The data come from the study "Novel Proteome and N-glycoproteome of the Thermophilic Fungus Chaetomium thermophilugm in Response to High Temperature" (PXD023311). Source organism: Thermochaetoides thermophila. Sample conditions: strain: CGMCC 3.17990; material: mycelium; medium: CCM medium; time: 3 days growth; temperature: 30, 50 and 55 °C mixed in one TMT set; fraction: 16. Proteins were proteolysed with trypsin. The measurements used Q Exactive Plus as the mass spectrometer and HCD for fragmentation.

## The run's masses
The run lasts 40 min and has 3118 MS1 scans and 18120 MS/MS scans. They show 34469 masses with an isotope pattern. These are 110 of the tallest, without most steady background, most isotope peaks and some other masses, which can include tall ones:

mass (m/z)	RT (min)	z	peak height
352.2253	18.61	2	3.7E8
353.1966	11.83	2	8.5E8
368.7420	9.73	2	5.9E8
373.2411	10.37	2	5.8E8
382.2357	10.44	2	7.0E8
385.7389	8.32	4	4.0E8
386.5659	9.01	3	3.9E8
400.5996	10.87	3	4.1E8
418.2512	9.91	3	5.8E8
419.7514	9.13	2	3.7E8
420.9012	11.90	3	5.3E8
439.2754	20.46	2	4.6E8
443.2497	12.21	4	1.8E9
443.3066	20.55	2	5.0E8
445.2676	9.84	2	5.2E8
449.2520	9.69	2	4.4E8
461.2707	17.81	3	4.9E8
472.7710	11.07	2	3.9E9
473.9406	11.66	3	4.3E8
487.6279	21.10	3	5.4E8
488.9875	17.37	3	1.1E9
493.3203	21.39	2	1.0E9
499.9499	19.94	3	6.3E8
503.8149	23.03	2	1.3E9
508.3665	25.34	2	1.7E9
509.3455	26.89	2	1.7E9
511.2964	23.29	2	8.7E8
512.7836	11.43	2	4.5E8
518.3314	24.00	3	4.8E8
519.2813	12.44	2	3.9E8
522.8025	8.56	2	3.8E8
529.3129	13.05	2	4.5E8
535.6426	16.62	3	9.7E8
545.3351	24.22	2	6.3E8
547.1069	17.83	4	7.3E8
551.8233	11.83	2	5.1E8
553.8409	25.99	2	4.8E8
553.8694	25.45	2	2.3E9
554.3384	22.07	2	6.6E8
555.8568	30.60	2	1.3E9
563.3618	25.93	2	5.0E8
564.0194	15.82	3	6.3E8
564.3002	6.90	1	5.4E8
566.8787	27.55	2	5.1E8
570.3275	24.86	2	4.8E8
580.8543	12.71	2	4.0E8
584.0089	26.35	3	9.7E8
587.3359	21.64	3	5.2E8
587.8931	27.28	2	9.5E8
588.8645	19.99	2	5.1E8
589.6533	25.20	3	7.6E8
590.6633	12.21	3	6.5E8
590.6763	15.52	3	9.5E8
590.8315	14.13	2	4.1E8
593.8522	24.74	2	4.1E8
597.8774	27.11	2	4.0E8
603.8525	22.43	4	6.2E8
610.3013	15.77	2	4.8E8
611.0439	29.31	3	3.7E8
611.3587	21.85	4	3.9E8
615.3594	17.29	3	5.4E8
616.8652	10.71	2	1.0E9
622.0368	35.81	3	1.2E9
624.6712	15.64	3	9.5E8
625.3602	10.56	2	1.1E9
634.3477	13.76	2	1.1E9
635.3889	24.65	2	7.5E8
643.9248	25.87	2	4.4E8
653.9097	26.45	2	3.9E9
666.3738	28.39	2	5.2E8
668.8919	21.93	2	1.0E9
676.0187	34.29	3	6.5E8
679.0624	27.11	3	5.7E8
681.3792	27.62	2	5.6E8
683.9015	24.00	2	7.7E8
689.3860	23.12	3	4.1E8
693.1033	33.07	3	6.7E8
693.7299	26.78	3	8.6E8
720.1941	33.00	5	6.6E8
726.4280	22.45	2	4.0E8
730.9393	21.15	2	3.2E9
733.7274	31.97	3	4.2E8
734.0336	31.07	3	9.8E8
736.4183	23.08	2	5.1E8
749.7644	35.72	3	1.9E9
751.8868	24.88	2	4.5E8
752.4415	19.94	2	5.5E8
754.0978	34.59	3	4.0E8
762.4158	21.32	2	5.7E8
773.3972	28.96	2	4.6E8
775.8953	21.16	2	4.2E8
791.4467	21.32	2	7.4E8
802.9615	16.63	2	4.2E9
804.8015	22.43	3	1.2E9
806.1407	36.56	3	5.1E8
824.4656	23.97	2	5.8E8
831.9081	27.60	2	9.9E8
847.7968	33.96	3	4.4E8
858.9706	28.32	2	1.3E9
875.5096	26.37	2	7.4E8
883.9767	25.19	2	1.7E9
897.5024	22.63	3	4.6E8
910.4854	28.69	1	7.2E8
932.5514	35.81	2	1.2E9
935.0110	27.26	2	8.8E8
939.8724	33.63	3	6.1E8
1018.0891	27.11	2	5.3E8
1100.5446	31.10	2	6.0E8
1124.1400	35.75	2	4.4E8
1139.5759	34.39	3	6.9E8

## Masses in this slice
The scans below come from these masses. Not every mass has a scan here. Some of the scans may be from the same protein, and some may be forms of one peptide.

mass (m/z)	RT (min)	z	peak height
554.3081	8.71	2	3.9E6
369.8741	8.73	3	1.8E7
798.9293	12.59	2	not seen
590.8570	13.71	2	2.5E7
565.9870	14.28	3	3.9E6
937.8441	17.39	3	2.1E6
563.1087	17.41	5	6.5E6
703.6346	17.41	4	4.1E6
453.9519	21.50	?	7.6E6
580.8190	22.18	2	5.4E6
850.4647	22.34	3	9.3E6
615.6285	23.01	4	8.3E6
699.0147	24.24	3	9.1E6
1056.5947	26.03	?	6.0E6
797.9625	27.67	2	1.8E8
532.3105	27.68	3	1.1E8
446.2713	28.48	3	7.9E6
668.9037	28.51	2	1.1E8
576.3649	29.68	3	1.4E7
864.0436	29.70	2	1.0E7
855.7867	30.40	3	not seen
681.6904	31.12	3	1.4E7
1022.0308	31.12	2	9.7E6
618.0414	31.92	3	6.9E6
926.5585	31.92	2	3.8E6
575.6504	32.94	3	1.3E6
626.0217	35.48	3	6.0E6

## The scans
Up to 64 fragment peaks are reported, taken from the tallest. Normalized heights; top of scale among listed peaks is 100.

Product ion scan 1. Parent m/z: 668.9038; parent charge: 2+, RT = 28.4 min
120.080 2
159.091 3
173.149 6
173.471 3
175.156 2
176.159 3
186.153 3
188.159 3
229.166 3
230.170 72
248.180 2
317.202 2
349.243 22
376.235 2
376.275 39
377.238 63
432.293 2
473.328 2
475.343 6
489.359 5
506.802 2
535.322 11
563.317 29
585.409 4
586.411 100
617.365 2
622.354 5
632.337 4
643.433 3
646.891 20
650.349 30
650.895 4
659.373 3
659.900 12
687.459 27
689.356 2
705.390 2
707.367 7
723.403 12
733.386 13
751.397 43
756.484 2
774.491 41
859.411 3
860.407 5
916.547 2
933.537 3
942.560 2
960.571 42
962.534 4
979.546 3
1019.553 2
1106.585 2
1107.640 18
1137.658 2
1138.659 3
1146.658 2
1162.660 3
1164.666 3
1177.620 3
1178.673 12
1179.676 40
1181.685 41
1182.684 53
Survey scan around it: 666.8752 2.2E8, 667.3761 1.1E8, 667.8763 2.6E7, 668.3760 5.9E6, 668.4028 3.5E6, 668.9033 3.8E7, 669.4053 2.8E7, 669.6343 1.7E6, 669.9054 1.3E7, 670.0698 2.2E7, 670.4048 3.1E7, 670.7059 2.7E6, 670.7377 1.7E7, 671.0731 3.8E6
Possible peptides:
#1 (+229.16)-FWSTPLK(+229.16) (secure, 99%)
Interpreted peaks: [(376.275, "y1 +K(+229.16)"), (489.359, "y2 +L"), (586.411, "y3 +P"), (687.459, "y4 +T"), (774.491, "y5 +S"), (960.571, "y6 +W"), (377.238, "b1 +(+229.16)-F"), (563.317, "b2 +W"), (650.349, "b3 +S"), (751.397, "b4 +T"), (756.484, "y5-H2O"), (942.560, "y6-H2O"), (632.337, "b3-H2O"), (733.386, "b4-H2O"), (349.243, "a1"), (535.322, "a2"), (622.354, "a3"), (723.403, "a4"), (659.900, "precursor-H2O^2"), (120.080, "imm(F)"), (159.091, "imm(W)"), (230.170, "tag ion")]

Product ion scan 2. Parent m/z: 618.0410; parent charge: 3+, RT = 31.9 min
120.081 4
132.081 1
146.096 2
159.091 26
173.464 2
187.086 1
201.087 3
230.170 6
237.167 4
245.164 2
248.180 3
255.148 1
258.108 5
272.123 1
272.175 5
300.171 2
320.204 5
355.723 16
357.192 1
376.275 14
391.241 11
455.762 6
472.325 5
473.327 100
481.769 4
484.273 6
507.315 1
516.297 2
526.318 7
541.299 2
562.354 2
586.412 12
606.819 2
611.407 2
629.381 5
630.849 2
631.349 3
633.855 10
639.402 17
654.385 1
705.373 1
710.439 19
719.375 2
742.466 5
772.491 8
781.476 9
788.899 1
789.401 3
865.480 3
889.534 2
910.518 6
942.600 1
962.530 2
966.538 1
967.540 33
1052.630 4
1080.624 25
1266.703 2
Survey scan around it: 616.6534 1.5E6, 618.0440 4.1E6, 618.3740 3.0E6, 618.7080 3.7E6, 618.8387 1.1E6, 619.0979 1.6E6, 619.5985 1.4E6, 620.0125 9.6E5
Possible peptides:
#1 (+229.16)-AGPALAAEGLWIPK(+229.16) (secure, 99%)
Interpreted peaks: [(376.275, "y1 +K(+229.16)"), (473.327, "y2 +P"), (237.167, "y2^2"), (586.412, "y3 +I"), (772.491, "y4 +W"), (942.600, "y6 +GL"), (526.318, "b4"), (639.402, "b5 +L"), (710.439, "b6 +A"), (781.476, "b7 +A"), (910.518, "b8 +E"), (967.540, "b9 +G"), (1080.624, "b10 +L"), (1266.703, "b11 +W"), (611.407, "a5"), (1052.630, "a10"), (201.087, "internal AE"), (258.108, "internal AEG"), (272.123, "internal AAE"), (272.175, "internal LW-CO"), (300.171, "internal LW"), (357.192, "internal GLW"), (159.091, "imm(W)"), (230.170, "tag ion")]

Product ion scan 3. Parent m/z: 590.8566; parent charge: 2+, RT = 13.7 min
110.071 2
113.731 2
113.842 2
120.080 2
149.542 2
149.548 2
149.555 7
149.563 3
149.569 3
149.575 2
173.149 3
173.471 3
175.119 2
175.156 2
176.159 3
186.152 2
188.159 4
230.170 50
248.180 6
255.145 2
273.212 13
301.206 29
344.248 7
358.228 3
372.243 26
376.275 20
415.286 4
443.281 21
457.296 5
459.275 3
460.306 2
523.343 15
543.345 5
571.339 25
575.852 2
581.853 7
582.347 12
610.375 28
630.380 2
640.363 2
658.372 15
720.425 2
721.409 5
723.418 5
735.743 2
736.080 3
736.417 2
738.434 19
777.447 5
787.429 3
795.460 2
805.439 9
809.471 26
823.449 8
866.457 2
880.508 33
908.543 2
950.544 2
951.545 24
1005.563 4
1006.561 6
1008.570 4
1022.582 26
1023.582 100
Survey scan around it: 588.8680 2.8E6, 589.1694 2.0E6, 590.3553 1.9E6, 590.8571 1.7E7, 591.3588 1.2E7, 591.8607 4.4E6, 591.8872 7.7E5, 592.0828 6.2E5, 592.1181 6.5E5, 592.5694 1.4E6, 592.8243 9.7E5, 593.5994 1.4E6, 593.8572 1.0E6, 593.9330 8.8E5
Possible peptides:
#1 (+229.16)-AAAQSFK(+229.16) (secure, 99%)
Interpreted peaks: [(376.275, "y1 +K(+229.16)"), (523.343, "y2 +F"), (610.375, "y3 +S"), (738.434, "y4 +Q"), (809.471, "y5 +A"), (880.508, "y6 +A"), (301.206, "b1 +(+229.16)-A"), (372.243, "b2 +A"), (443.281, "b3 +A"), (571.339, "b4 +Q"), (658.372, "b5 +S"), (805.439, "b6 +F"), (720.425, "y4-H2O"), (721.409, "y4-NH3"), (640.363, "b5-H2O"), (787.429, "b6-H2O"), (273.212, "a1"), (344.248, "a2"), (415.286, "a3"), (543.345, "a4"), (630.380, "a5"), (777.447, "a6"), (581.853, "precursor-H2O^2"), (582.347, "precursor-NH3^2"), (120.080, "imm(F)"), (230.170, "tag ion")]

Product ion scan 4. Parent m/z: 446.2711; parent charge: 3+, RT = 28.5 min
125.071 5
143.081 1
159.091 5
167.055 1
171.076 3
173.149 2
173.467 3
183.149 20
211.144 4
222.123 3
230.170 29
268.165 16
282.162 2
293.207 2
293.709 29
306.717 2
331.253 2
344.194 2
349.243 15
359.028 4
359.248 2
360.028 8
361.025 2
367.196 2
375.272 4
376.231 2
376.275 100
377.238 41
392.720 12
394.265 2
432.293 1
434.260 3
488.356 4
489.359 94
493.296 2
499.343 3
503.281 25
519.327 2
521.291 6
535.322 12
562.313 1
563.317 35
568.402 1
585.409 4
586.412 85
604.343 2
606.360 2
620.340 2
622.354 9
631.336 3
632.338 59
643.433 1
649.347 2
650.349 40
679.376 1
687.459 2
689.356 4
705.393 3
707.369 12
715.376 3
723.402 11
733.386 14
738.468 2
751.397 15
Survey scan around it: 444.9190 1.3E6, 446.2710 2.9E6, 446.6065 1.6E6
Same neutral mass as scan 1, in a different charge state and at about the same time. Shared peaks include scan 1's b1, b2, b3, b4, y1, y2, y3 and y4.
Possible peptides:
#1 (+229.16)-FWSTPLK(+229.16) (secure, 99%)
Interpreted peaks: [(376.275, "y1 +K(+229.16)"), (489.359, "y2 +L"), (586.412, "y3 +P"), (293.709, "y3^2"), (687.459, "y4 +T"), (377.238, "b1 +(+229.16)-F"), (563.317, "b2 +W"), (650.349, "b3 +S"), (751.397, "b4 +T"), (359.248, "y1-NH3"), (568.402, "y3-H2O"), (632.338, "b3-H2O"), (733.386, "b4-H2O"), (349.243, "a1"), (535.322, "a2"), (622.354, "a3"), (723.402, "a4"), (183.149, "internal PL-CO"), (211.144, "internal PL"), (159.091, "imm(W)"), (230.170, "tag ion")]

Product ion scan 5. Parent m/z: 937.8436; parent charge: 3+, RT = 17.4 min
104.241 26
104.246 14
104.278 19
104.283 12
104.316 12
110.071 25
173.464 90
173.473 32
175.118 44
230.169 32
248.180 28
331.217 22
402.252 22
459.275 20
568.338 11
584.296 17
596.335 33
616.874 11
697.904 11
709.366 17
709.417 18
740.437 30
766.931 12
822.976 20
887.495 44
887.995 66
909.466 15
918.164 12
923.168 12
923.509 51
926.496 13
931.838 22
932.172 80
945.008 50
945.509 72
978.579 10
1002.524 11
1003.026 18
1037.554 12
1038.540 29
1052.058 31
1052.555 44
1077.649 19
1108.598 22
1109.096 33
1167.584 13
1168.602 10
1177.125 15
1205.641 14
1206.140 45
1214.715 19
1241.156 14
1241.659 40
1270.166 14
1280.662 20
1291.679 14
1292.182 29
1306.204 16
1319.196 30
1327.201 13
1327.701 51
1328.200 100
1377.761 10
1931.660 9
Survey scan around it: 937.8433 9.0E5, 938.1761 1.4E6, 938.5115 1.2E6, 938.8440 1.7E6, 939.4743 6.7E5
Possible peptides:
#1 (+229.16)-TAGHIVDDEIHYHVVRPLQAGVR (secure, 99%)
Interpreted peaks: [(175.118, "y1 +R"), (740.437, "y7"), (697.904, "y12^2"), (822.976, "y14^2 +IH"), (887.495, "y15^2 +E"), (945.008, "y16^2 +D"), (1002.524, "y17^2 +D"), (1052.058, "y18^2 +V"), (1108.598, "y19^2 +I"), (1177.125, "y20^2 +H"), (331.217, "b1 +(+229.16)-T"), (402.252, "b2 +A"), (459.275, "b3 +G"), (596.335, "b4 +H"), (709.417, "b5 +I"), (923.509, "b7 +VD"), (1038.540, "b8 +D"), (1167.584, "b9 +E"), (584.296, "b9^2"), (1280.662, "b10 +I"), (709.366, "b11^2 +H"), (1205.641, "b19^2"), (1241.156, "b20^2 +A"), (1319.196, "b22^2 +GV"), (978.579, "y9-NH3"), (1077.649, "y10-NH3"), (1214.715, "y11-NH3"), (1377.761, "y12-NH3"), (1168.602, "y20-NH3^2"), (568.338, "a4"), (931.838, "precursor-H2O^3"), (932.172, "precursor-NH3^3"), (110.071, "imm(H)"), (230.169, "tag ion"), (887.995, "y15^2 M+1"), (945.509, "y16^2 M+1"), (1003.026, "y17^2 M+1"), (1052.555, "y18^2 M+1"), (1109.096, "y19^2 M+1"), (1241.659, "b20^2 M+1")]

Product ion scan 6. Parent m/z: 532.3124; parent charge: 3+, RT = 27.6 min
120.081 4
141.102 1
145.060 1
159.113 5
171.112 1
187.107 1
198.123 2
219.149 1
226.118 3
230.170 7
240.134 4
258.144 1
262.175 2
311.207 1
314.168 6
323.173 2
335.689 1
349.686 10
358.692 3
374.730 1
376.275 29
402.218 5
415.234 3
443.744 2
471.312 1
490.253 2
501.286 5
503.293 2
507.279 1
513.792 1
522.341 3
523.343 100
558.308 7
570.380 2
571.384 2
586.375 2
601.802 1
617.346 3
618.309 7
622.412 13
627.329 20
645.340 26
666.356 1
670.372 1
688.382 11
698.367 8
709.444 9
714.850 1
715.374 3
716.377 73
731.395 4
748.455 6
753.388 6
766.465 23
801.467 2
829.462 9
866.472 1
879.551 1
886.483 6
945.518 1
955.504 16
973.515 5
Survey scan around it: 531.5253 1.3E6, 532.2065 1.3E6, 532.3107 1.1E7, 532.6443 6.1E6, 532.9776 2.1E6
Possible peptides:
#1 (+229.16)-GDVGSALGSVFK(+229.16) (secure, 99%)
Interpreted peaks: [(376.275, "y1 +K(+229.16)"), (523.343, "y2 +F"), (262.175, "y2^2"), (622.412, "y3 +V"), (709.444, "y4 +S"), (766.465, "y5 +G"), (879.551, "y6 +L"), (402.218, "b2 +(+229.16)-GD"), (501.286, "b3 +V"), (558.308, "b4 +G"), (645.340, "b5 +S"), (716.377, "b6 +A"), (829.462, "b7 +L"), (886.483, "b8 +G"), (973.515, "b9 +S"), (748.455, "y5-H2O"), (374.730, "y5-H2O^2"), (627.329, "b5-H2O"), (698.367, "b6-H2O"), (955.504, "b9-H2O"), (617.346, "a5"), (688.382, "a6"), (801.467, "a7"), (945.518, "a9"), (145.060, "internal GS"), (159.113, "internal SV-CO"), (171.112, "internal LG"), (187.107, "internal SV"), (240.134, "internal LGS-H2O"), (258.144, "internal LGS"), (120.081, "imm(F)"), (230.170, "tag ion")]

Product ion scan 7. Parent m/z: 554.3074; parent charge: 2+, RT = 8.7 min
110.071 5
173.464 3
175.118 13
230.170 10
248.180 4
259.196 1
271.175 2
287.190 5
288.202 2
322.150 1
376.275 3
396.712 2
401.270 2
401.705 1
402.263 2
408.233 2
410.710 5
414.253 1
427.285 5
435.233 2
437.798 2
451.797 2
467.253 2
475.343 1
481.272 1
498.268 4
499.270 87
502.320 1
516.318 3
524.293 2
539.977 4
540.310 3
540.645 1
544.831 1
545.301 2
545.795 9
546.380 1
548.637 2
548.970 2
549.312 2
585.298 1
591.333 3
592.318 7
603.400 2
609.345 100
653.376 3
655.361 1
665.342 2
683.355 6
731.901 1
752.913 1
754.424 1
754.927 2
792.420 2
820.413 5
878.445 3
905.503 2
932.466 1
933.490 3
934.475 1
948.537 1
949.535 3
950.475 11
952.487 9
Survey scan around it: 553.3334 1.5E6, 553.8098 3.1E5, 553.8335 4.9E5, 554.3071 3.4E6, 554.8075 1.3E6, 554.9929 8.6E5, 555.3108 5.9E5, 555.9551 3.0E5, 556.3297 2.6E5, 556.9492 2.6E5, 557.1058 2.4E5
Possible peptides:
#1 (+229.16)-GPDPSHLR (probable, 95%)
Interpreted peaks: [(175.118, "y1 +R"), (288.202, "y2 +L"), (609.345, "y5 +PSH"), (287.190, "b1 +(+229.16)-G"), (499.270, "b3 +PD"), (683.355, "b5 +PS"), (820.413, "b6 +H"), (410.710, "b6^2"), (933.490, "b7 +L"), (467.253, "b7^2"), (271.175, "y2-NH3"), (408.233, "y3-NH3"), (591.333, "y5-H2O"), (592.318, "y5-NH3"), (665.342, "b5-H2O"), (401.705, "b6-H2O^2"), (259.196, "a1"), (655.361, "a5"), (792.420, "a6"), (905.503, "a7"), (545.301, "precursor-H2O^2"), (545.795, "precursor-NH3^2"), (322.150, "internal PSH"), (435.233, "internal PSHL"), (110.071, "imm(H)"), (230.170, "tag ion")]

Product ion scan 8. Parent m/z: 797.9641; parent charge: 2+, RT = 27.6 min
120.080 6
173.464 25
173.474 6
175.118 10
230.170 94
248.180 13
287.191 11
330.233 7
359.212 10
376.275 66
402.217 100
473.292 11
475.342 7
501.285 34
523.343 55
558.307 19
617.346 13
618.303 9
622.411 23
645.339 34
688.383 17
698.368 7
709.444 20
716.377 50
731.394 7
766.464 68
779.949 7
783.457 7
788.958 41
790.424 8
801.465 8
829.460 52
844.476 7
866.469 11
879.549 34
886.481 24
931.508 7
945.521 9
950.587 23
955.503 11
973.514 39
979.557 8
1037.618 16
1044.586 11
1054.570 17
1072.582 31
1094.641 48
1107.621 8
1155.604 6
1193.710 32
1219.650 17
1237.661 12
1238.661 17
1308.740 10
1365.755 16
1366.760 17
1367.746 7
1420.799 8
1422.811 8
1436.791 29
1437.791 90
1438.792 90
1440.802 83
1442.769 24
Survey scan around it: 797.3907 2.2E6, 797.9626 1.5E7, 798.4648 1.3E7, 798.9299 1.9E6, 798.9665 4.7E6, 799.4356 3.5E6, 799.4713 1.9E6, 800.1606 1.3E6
The same neutral mass as scan 6, at another charge and at about the same time. The peaks in common include scan 6's b8, b9, y1, y2, y3, y4, y5 and y6.
Possible peptides:
#1 (+229.16)-GDVGSALGSVFK(+229.16) (secure, 99%)
Interpreted peaks: [(376.275, "y1 +K(+229.16)"), (523.343, "y2 +F"), (622.411, "y3 +V"), (709.444, "y4 +S"), (766.464, "y5 +G"), (879.549, "y6 +L"), (950.587, "y7 +A"), (1037.618, "y8 +S"), (1094.641, "y9 +G"), (1193.710, "y10 +V"), (1308.740, "y11 +D"), (287.191, "b1 +(+229.16)-G"), (402.217, "b2 +D"), (501.285, "b3 +V"), (558.307, "b4 +G"), (645.339, "b5 +S"), (716.377, "b6 +A"), (829.460, "b7 +L"), (886.481, "b8 +G"), (973.514, "b9 +S"), (1072.582, "b10 +V"), (1219.650, "b11 +F"), (698.368, "b6-H2O"), (955.503, "b9-H2O"), (1054.570, "b10-H2O"), (473.292, "a3"), (617.346, "a5"), (688.383, "a6"), (801.465, "a7"), (945.521, "a9"), (1044.586, "a10"), (788.958, "precursor-H2O^2"), (120.080, "imm(F)"), (230.170, "tag ion")]

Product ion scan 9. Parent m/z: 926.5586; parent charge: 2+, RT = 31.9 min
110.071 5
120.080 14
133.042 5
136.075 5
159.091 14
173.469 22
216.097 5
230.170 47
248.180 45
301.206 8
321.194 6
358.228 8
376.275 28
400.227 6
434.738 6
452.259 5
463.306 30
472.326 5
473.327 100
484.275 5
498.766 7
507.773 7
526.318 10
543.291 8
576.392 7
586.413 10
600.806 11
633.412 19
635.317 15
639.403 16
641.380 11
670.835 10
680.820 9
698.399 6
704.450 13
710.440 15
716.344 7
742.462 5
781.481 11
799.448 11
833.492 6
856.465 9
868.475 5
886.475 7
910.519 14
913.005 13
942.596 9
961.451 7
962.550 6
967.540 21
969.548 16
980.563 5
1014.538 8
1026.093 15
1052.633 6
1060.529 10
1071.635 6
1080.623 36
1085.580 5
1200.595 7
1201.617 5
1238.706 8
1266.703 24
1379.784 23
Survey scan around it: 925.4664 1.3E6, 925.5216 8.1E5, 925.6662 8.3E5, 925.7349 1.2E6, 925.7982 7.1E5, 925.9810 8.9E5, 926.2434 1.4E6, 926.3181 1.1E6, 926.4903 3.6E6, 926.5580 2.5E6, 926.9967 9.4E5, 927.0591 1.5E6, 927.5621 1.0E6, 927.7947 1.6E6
Same neutral mass as scan 2, at another charge and at about the same time. Shared peaks include that scan's b8, b9, b10, b11, y1, y2, y3 and y6.
Possible peptides:
#1 (+229.16)-AGPALAAEGLWIPK(+229.16) (secure, 99%)
Interpreted peaks: [(376.275, "y1 +K(+229.16)"), (473.327, "y2 +P"), (586.413, "y3 +I"), (942.596, "y6 +GLW"), (1071.635, "y7 +E"), (301.206, "b1 +(+229.16)-A"), (358.228, "b2 +G"), (526.318, "b4 +PA"), (639.403, "b5 +L"), (710.440, "b6 +A"), (781.481, "b7 +A"), (910.519, "b8 +E"), (967.540, "b9 +G"), (1080.623, "b10 +L"), (1266.703, "b11 +W"), (1379.784, "b12 +I"), (1052.633, "a10"), (1238.706, "a11"), (159.091, "imm(W)"), (230.170, "tag ion")]

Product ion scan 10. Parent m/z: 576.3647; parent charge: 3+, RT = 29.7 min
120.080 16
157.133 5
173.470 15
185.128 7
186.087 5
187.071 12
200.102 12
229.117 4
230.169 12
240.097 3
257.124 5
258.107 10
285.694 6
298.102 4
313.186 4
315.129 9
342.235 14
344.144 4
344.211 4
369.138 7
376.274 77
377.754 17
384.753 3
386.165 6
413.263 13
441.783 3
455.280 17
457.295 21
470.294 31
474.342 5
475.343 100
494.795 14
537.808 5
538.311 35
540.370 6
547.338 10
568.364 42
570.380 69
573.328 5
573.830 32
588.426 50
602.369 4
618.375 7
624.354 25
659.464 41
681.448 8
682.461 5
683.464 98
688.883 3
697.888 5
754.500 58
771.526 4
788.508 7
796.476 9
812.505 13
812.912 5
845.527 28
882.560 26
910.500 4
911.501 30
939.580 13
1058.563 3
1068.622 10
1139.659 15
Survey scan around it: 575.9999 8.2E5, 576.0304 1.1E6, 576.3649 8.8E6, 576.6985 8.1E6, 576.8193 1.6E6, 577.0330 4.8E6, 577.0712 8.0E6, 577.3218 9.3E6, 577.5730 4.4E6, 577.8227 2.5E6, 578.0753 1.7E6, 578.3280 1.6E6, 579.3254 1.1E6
Possible peptides:
#1 (+229.16)-NLLLAQGEALVK(+229.16) (secure, 99%)
Interpreted peaks: [(376.274, "y1 +K(+229.16)"), (475.343, "y2 +V"), (588.426, "y3 +L"), (659.464, "y4 +A"), (788.508, "y5 +E"), (845.527, "y6 +G"), (344.211, "b1 +(+229.16)-N"), (457.295, "b2 +L"), (570.380, "b3 +L"), (683.464, "b4 +L"), (754.500, "b5 +A"), (882.560, "b6 +Q"), (939.580, "b7 +G"), (1068.622, "b8 +E"), (1139.659, "b9 +A"), (157.133, "internal LA-CO"), (185.128, "internal LA"), (186.087, "internal QG"), (187.071, "internal GE"), (200.102, "internal AQ"), (240.097, "internal GEA-H2O"), (257.124, "internal AQG"), (258.107, "internal GEA"), (313.186, "internal LAQ"), (315.129, "internal QGE"), (386.165, "internal AQGE"), (230.169, "tag ion")]

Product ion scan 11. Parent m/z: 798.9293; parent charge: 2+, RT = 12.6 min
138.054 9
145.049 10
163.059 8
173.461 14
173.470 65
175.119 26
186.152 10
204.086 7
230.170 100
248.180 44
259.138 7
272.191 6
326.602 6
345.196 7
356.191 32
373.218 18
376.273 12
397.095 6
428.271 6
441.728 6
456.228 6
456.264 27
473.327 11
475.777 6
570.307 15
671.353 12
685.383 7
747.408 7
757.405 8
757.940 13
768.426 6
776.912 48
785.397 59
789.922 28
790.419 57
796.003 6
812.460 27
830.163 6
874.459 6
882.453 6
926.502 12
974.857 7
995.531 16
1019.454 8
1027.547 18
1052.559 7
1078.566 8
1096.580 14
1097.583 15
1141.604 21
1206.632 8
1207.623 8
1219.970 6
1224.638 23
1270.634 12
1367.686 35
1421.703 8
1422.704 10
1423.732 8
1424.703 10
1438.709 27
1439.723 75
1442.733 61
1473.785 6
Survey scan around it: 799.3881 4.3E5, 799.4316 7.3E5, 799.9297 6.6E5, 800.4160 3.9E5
Possible peptides:
#1 (+229.16)-PENTNPITQPTR (secure, 99%)
Interpreted peaks: [(175.119, "y1 +R"), (373.218, "y3 +PT"), (812.460, "y7"), (926.502, "y8 +N"), (1027.547, "y9 +T"), (1270.634, "y11 +EN"), (456.264, "b2 +(+229.16)-PE"), (570.307, "b3 +N"), (671.353, "b4 +T"), (785.397, "b5 +N"), (882.453, "b6 +P"), (995.531, "b7 +I"), (1096.580, "b8 +T"), (1224.638, "b9 +Q"), (259.138, "y2-NH3"), (356.191, "y3-NH3"), (1078.566, "b8-H2O"), (1206.632, "b9-H2O"), (428.271, "a2"), (757.405, "a5"), (789.922, "precursor-H2O^2"), (790.419, "precursor-NH3^2"), (230.170, "tag ion"), (1097.583, "b8 M+1")]

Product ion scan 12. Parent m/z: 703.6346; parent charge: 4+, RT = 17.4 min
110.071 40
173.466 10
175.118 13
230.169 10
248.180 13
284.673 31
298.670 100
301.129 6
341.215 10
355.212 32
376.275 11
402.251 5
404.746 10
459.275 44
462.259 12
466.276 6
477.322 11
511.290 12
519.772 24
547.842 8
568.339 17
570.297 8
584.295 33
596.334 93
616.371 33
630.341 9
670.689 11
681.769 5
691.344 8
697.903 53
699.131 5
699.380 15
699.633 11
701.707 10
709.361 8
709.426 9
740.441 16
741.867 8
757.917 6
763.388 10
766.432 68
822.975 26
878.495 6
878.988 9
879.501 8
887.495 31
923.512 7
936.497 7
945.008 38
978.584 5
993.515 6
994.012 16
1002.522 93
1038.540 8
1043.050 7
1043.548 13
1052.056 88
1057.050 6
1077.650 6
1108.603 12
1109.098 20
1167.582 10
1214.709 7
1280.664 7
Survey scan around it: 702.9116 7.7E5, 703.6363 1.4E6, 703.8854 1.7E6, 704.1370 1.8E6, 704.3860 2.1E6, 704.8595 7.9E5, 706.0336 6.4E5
The same neutral mass as scan 5, at another charge and at about the same time. Recurring here: that scan's y7, y12^2, y14^2, y15^2, y16^2, y17^2, y18^2 and y19^2.
Possible peptides:
#1 (+229.16)-TAGHIVDDEIHYHVVRPLQAGVR (secure, 99%)
Interpreted peaks: [(175.118, "y1 +R"), (740.441, "y7"), (547.842, "y10^2 +VVR"), (616.371, "y11^2 +H"), (697.903, "y12^2 +Y"), (766.432, "y13^2 +H"), (511.290, "y13^3"), (822.975, "y14^2 +I"), (887.495, "y15^2 +E"), (945.008, "y16^2 +D"), (630.341, "y16^3"), (1002.522, "y17^2 +D"), (1052.056, "y18^2 +V"), (701.707, "y18^3"), (1108.603, "y19^2 +I"), (402.251, "b2 +(+229.16)-TA"), (459.275, "b3 +G"), (596.334, "b4 +H"), (298.670, "b4^2"), (355.212, "b5^2 +I"), (404.746, "b6^2 +V"), (923.512, "b7 +D"), (462.259, "b7^2"), (1038.540, "b8 +D"), (519.772, "b8^2"), (1167.582, "b9 +E"), (584.295, "b9^2"), (1280.664, "b10 +I"), (709.361, "b11^2 +H"), (978.584, "y9-NH3"), (1077.650, "y10-NH3"), (1214.709, "y11-NH3"), (757.917, "y13-NH3^2"), (878.495, "y15-H2O^2"), (878.988, "y15-NH3^2"), (936.497, "y16-NH3^2"), (993.515, "y17-H2O^2"), (994.012, "y17-NH3^2"), (1043.050, "y18-H2O^2"), (1043.548, "y18-NH3^2"), (568.339, "a4"), (699.131, "precursor-H2O^4"), (699.380, "precursor-NH3^4"), (301.129, "internal HY"), (110.071, "imm(H)"), (230.169, "tag ion"), (699.633, "precursor-NH3^4 M+1"), (1109.098, "y19^2 M+1")]

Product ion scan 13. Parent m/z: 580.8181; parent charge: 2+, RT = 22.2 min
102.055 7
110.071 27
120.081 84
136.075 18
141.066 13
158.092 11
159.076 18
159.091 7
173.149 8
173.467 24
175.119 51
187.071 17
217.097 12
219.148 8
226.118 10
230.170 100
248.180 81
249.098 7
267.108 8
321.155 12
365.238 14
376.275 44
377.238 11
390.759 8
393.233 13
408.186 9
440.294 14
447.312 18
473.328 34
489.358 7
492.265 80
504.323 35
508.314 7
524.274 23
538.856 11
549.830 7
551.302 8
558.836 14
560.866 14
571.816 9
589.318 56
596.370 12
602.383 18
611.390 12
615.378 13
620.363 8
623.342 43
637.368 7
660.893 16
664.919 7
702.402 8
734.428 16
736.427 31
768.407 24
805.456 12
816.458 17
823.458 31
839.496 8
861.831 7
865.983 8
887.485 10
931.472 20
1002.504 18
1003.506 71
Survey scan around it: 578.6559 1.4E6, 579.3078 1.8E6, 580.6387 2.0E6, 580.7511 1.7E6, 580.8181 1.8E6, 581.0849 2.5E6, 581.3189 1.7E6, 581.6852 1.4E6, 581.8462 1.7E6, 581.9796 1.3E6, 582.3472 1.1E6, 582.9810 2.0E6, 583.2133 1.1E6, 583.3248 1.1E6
Possible peptides:
#1 (+229.16)-YMVISYR (secure, 99%)
Interpreted peaks: [(175.119, "y1 +R"), (637.368, "y5"), (768.407, "y6 +M"), (393.233, "b1 +(+229.16)-Y"), (524.274, "b2 +M"), (623.342, "b3 +V"), (736.427, "b4 +I"), (823.458, "b5 +S"), (158.092, "y1-NH3"), (321.155, "y2-NH3"), (408.186, "y3-NH3"), (365.238, "a1"), (571.816, "precursor-H2O^2"), (136.075, "imm(Y)"), (230.170, "tag ion")]

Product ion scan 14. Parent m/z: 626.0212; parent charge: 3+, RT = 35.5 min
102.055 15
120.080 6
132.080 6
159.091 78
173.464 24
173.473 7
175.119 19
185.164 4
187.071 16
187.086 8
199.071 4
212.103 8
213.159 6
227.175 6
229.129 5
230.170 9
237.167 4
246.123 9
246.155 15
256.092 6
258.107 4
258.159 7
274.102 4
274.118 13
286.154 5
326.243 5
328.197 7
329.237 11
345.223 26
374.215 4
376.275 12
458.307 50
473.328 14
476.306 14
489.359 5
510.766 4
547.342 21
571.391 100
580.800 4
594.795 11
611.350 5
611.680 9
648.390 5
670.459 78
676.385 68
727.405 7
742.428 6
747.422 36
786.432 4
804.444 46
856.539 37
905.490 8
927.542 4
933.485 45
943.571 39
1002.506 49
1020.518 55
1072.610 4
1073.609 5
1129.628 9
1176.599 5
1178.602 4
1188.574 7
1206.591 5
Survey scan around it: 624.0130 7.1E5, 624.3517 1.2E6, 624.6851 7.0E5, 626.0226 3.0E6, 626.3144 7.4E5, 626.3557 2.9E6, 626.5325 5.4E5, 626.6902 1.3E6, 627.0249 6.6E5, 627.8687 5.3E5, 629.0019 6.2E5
Possible peptides:
#1 (+229.16)-VFAEAGESWVLLVAR (secure, 99%)
Interpreted peaks: [(175.119, "y1 +R"), (246.155, "y2 +A"), (345.223, "y3 +V"), (458.307, "y4 +L"), (571.391, "y5 +L"), (670.459, "y6 +V"), (856.539, "y7 +W"), (943.571, "y8 +S"), (1072.610, "y9 +E"), (1129.628, "y10 +G"), (329.237, "b1 +(+229.16)-V"), (476.306, "b2 +F"), (547.342, "b3 +A"), (676.385, "b4 +E"), (747.422, "b5 +A"), (804.444, "b6 +G"), (933.485, "b7 +E"), (1020.518, "b8 +S"), (1206.591, "b9 +W"), (229.129, "y2-NH3"), (328.197, "y3-NH3"), (786.432, "b6-H2O"), (1002.506, "b8-H2O"), (648.390, "a4"), (905.490, "a7"), (1178.602, "a9"), (185.164, "internal VL-CO"), (187.071, "internal GE"), (213.159, "internal VL"), (227.175, "internal LL"), (246.123, "internal SW-CO"), (256.092, "internal GES-H2O"), (258.107, "internal EAG"), (258.159, "internal WV-CO"), (274.102, "internal GES"), (274.118, "internal SW"), (286.154, "internal WV"), (326.243, "internal VLL"), (102.055, "imm(E)"), (120.080, "imm(F)"), (159.091, "imm(W)"), (230.170, "tag ion")]

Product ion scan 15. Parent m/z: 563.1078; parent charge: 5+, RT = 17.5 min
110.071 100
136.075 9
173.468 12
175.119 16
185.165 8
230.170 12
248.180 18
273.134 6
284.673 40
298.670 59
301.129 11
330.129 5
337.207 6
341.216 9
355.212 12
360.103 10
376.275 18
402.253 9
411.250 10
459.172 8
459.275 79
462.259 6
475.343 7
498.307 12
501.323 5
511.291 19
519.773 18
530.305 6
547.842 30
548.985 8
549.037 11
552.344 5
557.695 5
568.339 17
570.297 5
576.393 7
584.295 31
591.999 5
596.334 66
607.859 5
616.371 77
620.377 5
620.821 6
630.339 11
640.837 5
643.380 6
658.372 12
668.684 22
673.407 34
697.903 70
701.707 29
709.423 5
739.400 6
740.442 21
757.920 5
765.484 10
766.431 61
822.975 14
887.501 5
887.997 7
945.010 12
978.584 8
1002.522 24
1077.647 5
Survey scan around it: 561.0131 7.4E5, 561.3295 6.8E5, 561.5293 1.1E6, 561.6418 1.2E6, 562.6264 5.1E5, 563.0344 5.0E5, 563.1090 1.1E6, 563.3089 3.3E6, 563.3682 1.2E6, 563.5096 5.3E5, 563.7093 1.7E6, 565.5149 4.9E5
The same neutral mass as scan 5, at another charge and at about the same time. Recurring here: that scan's b9^2, y1, y7, y12^2, y14^2, y15^2, y16^2 and y17^2.
Possible peptides:
#1 (+229.16)-TAGHIVDDEIHYHVVRPLQAGVR (secure, 99%)
Interpreted peaks: [(175.119, "y1 +R"), (530.305, "y5"), (740.442, "y7 +PL"), (498.307, "y9^2 +VR"), (547.842, "y10^2 +V"), (616.371, "y11^2 +H"), (411.250, "y11^3"), (697.903, "y12^2 +Y"), (766.431, "y13^2 +H"), (511.291, "y13^3"), (822.975, "y14^2 +I"), (548.985, "y14^3"), (887.501, "y15^2 +E"), (591.999, "y15^3"), (945.010, "y16^2 +D"), (630.339, "y16^3"), (1002.522, "y17^2 +D"), (668.684, "y17^3"), (701.707, "y18^3 +V"), (739.400, "y19^3 +I"), (402.253, "b2 +(+229.16)-TA"), (459.275, "b3 +G"), (596.334, "b4 +H"), (298.670, "b4^2"), (709.423, "b5 +I"), (355.212, "b5^2"), (462.259, "b7^2 +VD"), (519.773, "b8^2 +D"), (584.295, "b9^2 +E"), (640.837, "b10^2 +I"), (978.584, "y9-NH3"), (1077.647, "y10-NH3"), (607.859, "y11-NH3^2"), (757.920, "y13-NH3^2"), (568.339, "a4"), (273.134, "internal HY-CO"), (301.129, "internal HY"), (330.129, "internal VDD"), (360.103, "internal DDE"), (459.172, "internal VDDE"), (110.071, "imm(H)"), (136.075, "imm(Y)"), (230.170, "tag ion"), (887.997, "y15^2 M+1")]

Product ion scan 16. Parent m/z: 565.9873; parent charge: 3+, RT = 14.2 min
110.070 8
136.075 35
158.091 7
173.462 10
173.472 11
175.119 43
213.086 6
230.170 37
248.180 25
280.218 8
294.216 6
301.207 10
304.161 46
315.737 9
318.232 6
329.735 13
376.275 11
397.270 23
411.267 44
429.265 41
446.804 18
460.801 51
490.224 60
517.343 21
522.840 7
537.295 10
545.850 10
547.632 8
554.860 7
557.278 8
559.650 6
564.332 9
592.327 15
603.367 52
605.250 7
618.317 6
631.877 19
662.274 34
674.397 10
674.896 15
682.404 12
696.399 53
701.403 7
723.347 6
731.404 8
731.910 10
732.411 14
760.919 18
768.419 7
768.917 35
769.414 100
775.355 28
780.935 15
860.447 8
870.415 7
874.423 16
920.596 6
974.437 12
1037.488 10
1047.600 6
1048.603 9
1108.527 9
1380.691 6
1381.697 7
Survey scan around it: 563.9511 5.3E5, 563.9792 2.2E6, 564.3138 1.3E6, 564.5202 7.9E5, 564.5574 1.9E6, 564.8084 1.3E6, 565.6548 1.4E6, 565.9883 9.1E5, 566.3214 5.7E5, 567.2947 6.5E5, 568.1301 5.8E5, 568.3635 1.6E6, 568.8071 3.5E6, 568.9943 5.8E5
Possible peptides:
#1 (+229.16)-K(+229.16)AYVIGN(+0.98)GEER selected as M+1 (probable, 90%)
Interpreted peaks: [(175.119, "y1 +R"), (304.161, "y2 +E"), (490.224, "y4 +GE"), (605.250, "y5 +N(+0.98)"), (662.274, "y6 +G"), (775.355, "y7 +I"), (874.423, "y8 +V"), (1037.488, "y9 +Y"), (1108.527, "y10 +A"), (294.216, "b1^2 +(+229.16)-K(+229.16)"), (329.735, "b2^2 +A"), (411.267, "b3^2 +Y"), (920.596, "b4 +V"), (460.801, "b4^2"), (517.343, "b5^2 +I"), (545.850, "b6^2 +G"), (603.367, "b7^2 +N(+0.98)"), (631.877, "b8^2 +G"), (696.399, "b9^2 +E"), (760.919, "b10^2 +E"), (158.091, "y1-NH3"), (559.650, "precursor-H2O^3"), (136.075, "imm(Y)"), (230.170, "tag ion")]

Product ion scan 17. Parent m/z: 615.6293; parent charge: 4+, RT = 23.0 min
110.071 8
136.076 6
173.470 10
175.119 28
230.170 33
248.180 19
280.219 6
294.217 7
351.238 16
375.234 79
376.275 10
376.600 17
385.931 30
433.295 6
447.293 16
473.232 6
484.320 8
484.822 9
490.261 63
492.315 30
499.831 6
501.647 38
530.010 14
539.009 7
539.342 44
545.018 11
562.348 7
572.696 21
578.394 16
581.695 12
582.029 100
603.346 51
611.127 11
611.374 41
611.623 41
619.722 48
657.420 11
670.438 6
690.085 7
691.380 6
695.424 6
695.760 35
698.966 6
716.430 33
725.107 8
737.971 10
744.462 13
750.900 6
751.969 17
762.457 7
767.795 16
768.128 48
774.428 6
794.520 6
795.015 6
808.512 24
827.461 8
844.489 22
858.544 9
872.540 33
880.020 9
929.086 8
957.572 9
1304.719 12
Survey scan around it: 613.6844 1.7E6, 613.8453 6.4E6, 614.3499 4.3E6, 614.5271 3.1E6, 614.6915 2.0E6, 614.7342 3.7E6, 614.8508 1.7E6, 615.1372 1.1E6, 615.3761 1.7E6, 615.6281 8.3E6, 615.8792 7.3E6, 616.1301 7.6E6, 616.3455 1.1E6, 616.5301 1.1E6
Possible peptides:
#1 (+229.16)-K(+229.16)NPK(+229.16)PSYLQLLN(+0.98)SIR (secure, 99%)
Interpreted peaks: [(175.119, "y1 +R"), (375.234, "y3 +SI"), (490.261, "y4 +N(+0.98)"), (603.346, "y5 +L"), (716.430, "y6 +L"), (844.489, "y7 +Q"), (957.572, "y8 +L"), (1304.719, "y11 +PSY"), (880.020, "y13^2 +PK(+229.16)"), (294.217, "b1^2 +(+229.16)-K(+229.16)"), (351.238, "b2^2 +N"), (578.394, "b4^2 +PK(+229.16)"), (385.931, "b4^3"), (670.438, "b6^2 +PS"), (447.293, "b6^3"), (751.969, "b7^2 +Y"), (501.647, "b7^3"), (808.512, "b8^2 +L"), (539.342, "b8^3"), (872.540, "b9^2 +Q"), (582.029, "b9^3"), (929.086, "b10^2 +L"), (619.722, "b10^3"), (657.420, "b11^3 +L"), (695.760, "b12^3 +N(+0.98)"), (473.232, "y4-NH3"), (827.461, "y7-NH3"), (611.127, "precursor-H2O^4"), (611.374, "precursor-NH3^4"), (136.076, "imm(Y)"), (230.170, "tag ion"), (611.623, "precursor-NH3^4 M+1")]

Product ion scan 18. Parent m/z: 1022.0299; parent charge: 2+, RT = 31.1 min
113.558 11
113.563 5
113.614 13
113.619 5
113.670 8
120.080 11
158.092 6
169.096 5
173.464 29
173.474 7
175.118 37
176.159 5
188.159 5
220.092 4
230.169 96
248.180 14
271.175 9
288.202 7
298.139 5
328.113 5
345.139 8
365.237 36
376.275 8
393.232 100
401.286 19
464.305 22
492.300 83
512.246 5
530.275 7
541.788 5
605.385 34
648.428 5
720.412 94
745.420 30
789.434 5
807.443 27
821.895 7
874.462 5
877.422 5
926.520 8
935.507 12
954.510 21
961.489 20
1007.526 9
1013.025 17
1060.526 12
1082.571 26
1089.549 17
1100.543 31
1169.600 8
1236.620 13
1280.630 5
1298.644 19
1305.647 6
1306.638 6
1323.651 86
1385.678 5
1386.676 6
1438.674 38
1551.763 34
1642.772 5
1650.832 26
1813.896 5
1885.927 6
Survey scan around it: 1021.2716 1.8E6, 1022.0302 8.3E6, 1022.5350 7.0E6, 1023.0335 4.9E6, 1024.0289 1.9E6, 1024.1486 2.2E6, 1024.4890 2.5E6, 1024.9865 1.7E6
Possible peptides:
#1 (+229.16)-YVIDSFQSESQEILR (secure, 99%)
Interpreted peaks: [(175.118, "y1 +R"), (288.202, "y2 +L"), (401.286, "y3 +I"), (745.420, "y6 +SQE"), (874.462, "y7 +E"), (961.489, "y8 +S"), (1089.549, "y9 +Q"), (1236.620, "y10 +F"), (1323.651, "y11 +S"), (1438.674, "y12 +D"), (1551.763, "y13 +I"), (1650.832, "y14 +V"), (393.232, "b1 +(+229.16)-Y"), (492.300, "b2 +V"), (605.385, "b3 +I"), (720.412, "b4 +D"), (807.443, "b5 +S"), (954.510, "b6 +F"), (1082.571, "b7 +Q"), (1169.600, "b8 +S"), (1298.644, "b9 +E"), (1385.678, "b10 +S"), (1642.772, "b12 +QE"), (158.092, "y1-NH3"), (271.175, "y2-NH3"), (1305.647, "y11-H2O"), (789.434, "b5-H2O"), (1280.630, "b9-H2O"), (365.237, "a1"), (464.305, "a2"), (926.520, "a6"), (1013.025, "precursor-H2O^2"), (345.139, "internal QSE"), (120.080, "imm(F)"), (230.169, "tag ion"), (1386.676, "b10 M+1")]

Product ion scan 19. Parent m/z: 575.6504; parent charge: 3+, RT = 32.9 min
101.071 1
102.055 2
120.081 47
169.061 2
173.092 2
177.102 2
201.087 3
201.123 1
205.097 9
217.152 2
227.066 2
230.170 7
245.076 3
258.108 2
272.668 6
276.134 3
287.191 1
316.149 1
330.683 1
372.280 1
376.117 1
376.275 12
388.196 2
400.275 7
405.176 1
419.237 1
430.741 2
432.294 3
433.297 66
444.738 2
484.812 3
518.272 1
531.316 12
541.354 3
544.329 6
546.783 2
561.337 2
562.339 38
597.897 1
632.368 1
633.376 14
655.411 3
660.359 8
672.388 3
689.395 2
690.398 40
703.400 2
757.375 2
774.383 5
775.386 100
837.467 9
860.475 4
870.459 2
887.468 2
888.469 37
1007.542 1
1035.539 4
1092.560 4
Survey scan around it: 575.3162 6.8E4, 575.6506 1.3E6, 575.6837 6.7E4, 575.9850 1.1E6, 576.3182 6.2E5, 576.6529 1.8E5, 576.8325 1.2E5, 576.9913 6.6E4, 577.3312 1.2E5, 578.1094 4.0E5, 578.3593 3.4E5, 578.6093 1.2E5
Possible peptides:
#1 (+229.16)-GLMEDIFGAEGK(+229.16) (probable, 90%)
Interpreted peaks: [(376.275, "y1 +K(+229.16)"), (433.297, "y2 +G"), (217.152, "y2^2"), (562.339, "y3 +E"), (633.376, "y4 +A"), (690.398, "y5 +G"), (837.467, "y6 +F"), (419.237, "y6^2"), (287.191, "b1 +(+229.16)-G"), (400.275, "b2 +L"), (531.316, "b3 +M"), (660.359, "b4 +E"), (775.386, "b5 +D"), (888.469, "b6 +I"), (1035.539, "b7 +F"), (1092.560, "b8 +G"), (544.329, "y3-H2O"), (272.668, "y3-H2O^2"), (672.388, "y5-H2O"), (757.375, "b5-H2O"), (870.459, "b6-H2O"), (372.280, "a2"), (632.368, "a4"), (860.475, "a6"), (1007.542, "a7"), (173.092, "internal AE-CO"), (177.102, "internal FG-CO"), (201.087, "internal AE"), (205.097, "internal FG"), (227.066, "internal ED-H2O"), (245.076, "internal ED"), (258.108, "internal GAE"), (276.134, "internal FGA"), (376.117, "internal MED"), (405.176, "internal FGAE"), (102.055, "imm(E)"), (120.081, "imm(F)"), (230.170, "tag ion")]

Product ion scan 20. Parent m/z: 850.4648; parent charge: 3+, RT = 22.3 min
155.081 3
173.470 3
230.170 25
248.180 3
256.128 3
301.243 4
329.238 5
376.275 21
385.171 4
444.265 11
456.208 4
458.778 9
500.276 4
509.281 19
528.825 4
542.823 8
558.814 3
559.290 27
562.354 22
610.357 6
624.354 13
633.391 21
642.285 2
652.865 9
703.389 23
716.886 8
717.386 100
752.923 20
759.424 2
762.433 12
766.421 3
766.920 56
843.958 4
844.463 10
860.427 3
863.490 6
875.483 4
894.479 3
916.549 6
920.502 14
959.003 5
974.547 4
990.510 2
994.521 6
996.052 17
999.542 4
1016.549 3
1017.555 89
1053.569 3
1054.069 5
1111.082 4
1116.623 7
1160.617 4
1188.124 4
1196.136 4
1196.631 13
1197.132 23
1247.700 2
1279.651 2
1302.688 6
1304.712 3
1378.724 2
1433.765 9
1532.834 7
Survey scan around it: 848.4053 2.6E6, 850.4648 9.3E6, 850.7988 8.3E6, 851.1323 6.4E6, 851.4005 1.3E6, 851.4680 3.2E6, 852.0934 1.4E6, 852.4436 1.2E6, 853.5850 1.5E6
Possible peptides:
#1 (+229.16)-VDDK(+229.16)PAYGEVPGTEAWK(+229.16) (secure, 99%)
Interpreted peaks: [(376.275, "y1 +K(+229.16)"), (562.354, "y2 +W"), (633.391, "y3 +A"), (762.433, "y4 +E"), (920.502, "y6 +GT"), (1017.555, "y7 +P"), (509.281, "y7^2"), (1116.623, "y8 +V"), (558.814, "y8^2"), (1302.688, "y10 +GE"), (996.052, "y14^2"), (1053.569, "y15^2 +D"), (1111.082, "y16^2 +D"), (329.238, "b1 +(+229.16)-V"), (444.265, "b2 +D"), (559.290, "b3 +D"), (916.549, "b4 +K(+229.16)"), (458.778, "b4^2"), (542.823, "b6^2 +PA"), (1247.700, "b7 +Y"), (624.354, "b7^2"), (1304.712, "b8 +G"), (652.865, "b8^2"), (1433.765, "b9 +E"), (717.386, "b9^2"), (1532.834, "b10 +V"), (766.920, "b10^2"), (843.958, "b12^2 +PG"), (894.479, "b13^2 +T"), (959.003, "b14^2 +E"), (994.521, "b15^2 +A"), (999.542, "y7-H2O"), (500.276, "y7-H2O^2"), (301.243, "a1"), (844.463, "precursor-H2O^3"), (155.081, "internal PG"), (256.128, "internal PGT"), (385.171, "internal PGTE"), (456.208, "internal PGTEA"), (642.285, "internal PGTEAW"), (230.170, "tag ion"), (1054.069, "y15^2 M+1")]

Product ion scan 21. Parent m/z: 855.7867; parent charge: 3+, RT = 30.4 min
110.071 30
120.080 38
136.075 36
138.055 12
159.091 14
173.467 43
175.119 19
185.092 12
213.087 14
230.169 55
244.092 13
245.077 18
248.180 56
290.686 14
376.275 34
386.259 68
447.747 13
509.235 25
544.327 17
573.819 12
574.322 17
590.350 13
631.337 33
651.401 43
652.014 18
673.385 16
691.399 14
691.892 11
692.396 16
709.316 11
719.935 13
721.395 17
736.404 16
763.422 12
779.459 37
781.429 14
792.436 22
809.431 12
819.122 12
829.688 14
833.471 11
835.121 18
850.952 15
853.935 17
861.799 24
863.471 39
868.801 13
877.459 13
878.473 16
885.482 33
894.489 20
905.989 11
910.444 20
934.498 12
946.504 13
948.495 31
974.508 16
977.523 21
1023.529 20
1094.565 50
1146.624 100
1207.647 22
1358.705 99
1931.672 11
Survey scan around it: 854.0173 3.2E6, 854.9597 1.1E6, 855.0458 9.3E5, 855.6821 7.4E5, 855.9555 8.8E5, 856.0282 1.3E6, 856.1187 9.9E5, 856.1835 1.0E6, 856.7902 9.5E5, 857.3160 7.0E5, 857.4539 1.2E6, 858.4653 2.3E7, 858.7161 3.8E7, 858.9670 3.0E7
Possible peptides:
#1 (+229.16)-GVPPAQDEAIPDPSVAAFGAALSR (secure, 99%)
Interpreted peaks: [(175.119, "y1 +R"), (721.395, "y7"), (792.436, "y8 +A"), (863.471, "y9 +A"), (1146.624, "y12 +PSV"), (573.819, "y12^2"), (1358.705, "y14 +PD"), (736.404, "y15^2 +I"), (386.259, "b2 +(+229.16)-GV"), (651.401, "b5 +PPA"), (779.459, "b6 +Q"), (894.489, "b7 +D"), (1023.529, "b8 +E"), (1094.565, "b9 +A"), (1207.647, "b10 +I"), (877.459, "b7-NH3"), (185.092, "internal PS"), (213.087, "internal PD"), (244.092, "internal QD"), (245.077, "internal DE"), (509.235, "internal PPAQD"), (120.080, "imm(F)"), (230.169, "tag ion"), (574.322, "y12^2 M+1")]

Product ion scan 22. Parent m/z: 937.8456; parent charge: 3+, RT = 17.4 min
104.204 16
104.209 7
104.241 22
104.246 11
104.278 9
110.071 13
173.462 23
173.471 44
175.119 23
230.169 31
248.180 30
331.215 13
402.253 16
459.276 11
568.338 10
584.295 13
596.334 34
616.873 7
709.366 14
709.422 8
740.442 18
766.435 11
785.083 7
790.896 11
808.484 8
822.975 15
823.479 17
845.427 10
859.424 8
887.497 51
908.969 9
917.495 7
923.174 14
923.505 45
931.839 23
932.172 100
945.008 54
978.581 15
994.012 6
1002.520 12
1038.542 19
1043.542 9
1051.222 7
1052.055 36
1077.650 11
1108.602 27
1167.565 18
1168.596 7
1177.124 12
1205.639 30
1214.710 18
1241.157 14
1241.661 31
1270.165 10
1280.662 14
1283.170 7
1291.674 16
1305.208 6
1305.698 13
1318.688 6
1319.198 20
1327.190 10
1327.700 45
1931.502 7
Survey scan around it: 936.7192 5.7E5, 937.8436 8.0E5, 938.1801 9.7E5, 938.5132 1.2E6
Same neutral mass as scan 12, in a different charge state and at about the same time. Shared peaks include scan 12's y7, y13^2, y14^2, y15^2, y16^2, y17^2, y18^2 and y19^2.
Possible peptides:
#1 (+229.16)-TAGHIVDDEIHYHVVRPLQAGVR (secure, 99%)
Interpreted peaks: [(175.119, "y1 +R"), (740.442, "y7"), (766.435, "y13^2"), (822.975, "y14^2 +I"), (887.497, "y15^2 +E"), (945.008, "y16^2 +D"), (1002.520, "y17^2 +D"), (1052.055, "y18^2 +V"), (1108.602, "y19^2 +I"), (1177.124, "y20^2 +H"), (785.083, "y20^3"), (331.215, "b1 +(+229.16)-T"), (402.253, "b2 +A"), (459.276, "b3 +G"), (596.334, "b4 +H"), (709.422, "b5 +I"), (808.484, "b6 +V"), (923.505, "b7 +D"), (1038.542, "b8 +D"), (1167.565, "b9 +E"), (584.295, "b9^2"), (1280.662, "b10 +I"), (709.366, "b11^2 +H"), (790.896, "b12^2 +Y"), (859.424, "b13^2 +H"), (908.969, "b14^2 +V"), (1205.639, "b19^2"), (1241.157, "b20^2 +A"), (1319.198, "b22^2 +GV"), (978.581, "y9-NH3"), (1077.650, "y10-NH3"), (1214.710, "y11-NH3"), (994.012, "y17-NH3^2"), (1043.542, "y18-NH3^2"), (568.338, "a4"), (931.839, "precursor-H2O^3"), (932.172, "precursor-NH3^3"), (110.071, "imm(H)"), (230.169, "tag ion"), (823.479, "y14^2 M+1"), (1241.661, "b20^2 M+1")]

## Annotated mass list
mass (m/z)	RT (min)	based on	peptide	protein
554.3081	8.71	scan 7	(+229.16)-GPDPSHLR	Putative mRNA transport regulator (Mtr10) protein (G0S8J1)
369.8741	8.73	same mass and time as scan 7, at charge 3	(+229.16)-GPDPSHLR	Putative mRNA transport regulator (Mtr10) protein (G0S8J1)
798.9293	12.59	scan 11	(+229.16)-PENTNPITQPTR	Peptidase C14 caspase domain-containing protein (G0SI51)
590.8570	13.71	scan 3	(+229.16)-AAAQSFK(+229.16)	Putative mRNA transport regulator (Mtr10) protein (G0S8J1)
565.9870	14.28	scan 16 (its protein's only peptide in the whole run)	(+229.16)-K(+229.16)AYVIGN(+0.98)GEER selected as M+1	Reductase-like protein (G0SAD6) (rests on one peptide)
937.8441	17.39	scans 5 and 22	(+229.16)-TAGHIVDDEIHYHVVRPLQAGVR	Peptidase C14 caspase domain-containing protein (G0SI51)
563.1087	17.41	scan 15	(+229.16)-TAGHIVDDEIHYHVVRPLQAGVR	Peptidase C14 caspase domain-containing protein (G0SI51)
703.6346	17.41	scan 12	(+229.16)-TAGHIVDDEIHYHVVRPLQAGVR	Peptidase C14 caspase domain-containing protein (G0SI51)
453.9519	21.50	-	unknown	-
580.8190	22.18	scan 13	(+229.16)-YMVISYR	Putative mRNA transport regulator (Mtr10) protein (G0S8J1)
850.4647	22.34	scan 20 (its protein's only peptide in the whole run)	(+229.16)-VDDK(+229.16)PAYGEVPGTEAWK(+229.16)	Uncharacterized protein (G0SBQ2) (rests on one peptide)
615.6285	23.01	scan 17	(+229.16)-K(+229.16)NPK(+229.16)PSYLQLLN(+0.98)SIR	Peptidase C14 caspase domain-containing protein (G0SI51)
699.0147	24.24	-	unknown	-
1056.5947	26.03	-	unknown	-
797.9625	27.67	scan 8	(+229.16)-GDVGSALGSVFK(+229.16)	Peptidase C14 caspase domain-containing protein (G0SI51)
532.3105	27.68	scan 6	(+229.16)-GDVGSALGSVFK(+229.16)	Peptidase C14 caspase domain-containing protein (G0SI51)
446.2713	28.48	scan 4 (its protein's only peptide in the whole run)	(+229.16)-FWSTPLK(+229.16)	NADH-ubiquinone oxidoreductase 9.5 kDa subunit (G0RZZ2) (rests on one peptide)
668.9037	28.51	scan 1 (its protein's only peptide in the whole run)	(+229.16)-FWSTPLK(+229.16)	NADH-ubiquinone oxidoreductase 9.5 kDa subunit (G0RZZ2) (rests on one peptide)
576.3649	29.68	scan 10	(+229.16)-NLLLAQGEALVK(+229.16)	Putative mRNA transport regulator (Mtr10) protein (G0S8J1)
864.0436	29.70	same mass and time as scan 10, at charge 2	(+229.16)-NLLLAQGEALVK(+229.16)	Putative mRNA transport regulator (Mtr10) protein (G0S8J1)
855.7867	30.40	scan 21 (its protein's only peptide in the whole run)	(+229.16)-GVPPAQDEAIPDPSVAAFGAALSR	NUP53 (rests on one peptide)
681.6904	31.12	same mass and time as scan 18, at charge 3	(+229.16)-YVIDSFQSESQEILR	Putative mRNA transport regulator (Mtr10) protein (G0S8J1)
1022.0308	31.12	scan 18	(+229.16)-YVIDSFQSESQEILR	Putative mRNA transport regulator (Mtr10) protein (G0S8J1)
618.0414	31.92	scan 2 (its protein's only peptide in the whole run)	(+229.16)-AGPALAAEGLWIPK(+229.16)	Trehalose-6-phosphate synthase-like protein (G0SBC0) (rests on one peptide)
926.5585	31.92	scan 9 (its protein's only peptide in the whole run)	(+229.16)-AGPALAAEGLWIPK(+229.16)	Trehalose-6-phosphate synthase-like protein (G0SBC0) (rests on one peptide)
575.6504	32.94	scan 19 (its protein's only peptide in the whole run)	(+229.16)-GLMEDIFGAEGK(+229.16)	Uncharacterized protein (G0SEA2) (rests on one peptide)
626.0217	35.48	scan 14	(+229.16)-VFAEAGESWVLLVAR	Putative mRNA transport regulator (Mtr10) protein (G0S8J1)

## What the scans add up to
- Scans 3, 7, 10, 13, 14 and 18: 6 peptides of Putative mRNA transport regulator (Mtr10) protein (CTHT_0038270, G0S8J1, Chaetomium thermophilum). These scans cover residues 297-311, 521-542, 667-673, 833-844 and 911-918 of its 954 residues.
- Scans 5, 6, 8, 11, 12, 15, 17 and 22: 4 peptides of Peptidase C14 caspase domain-containing protein (CTHT_0074520, G0SI51, Chaetomium thermophilum). These scans cover residues 165-176, 229-251, 300-311 and 371-385 of its 412 residues.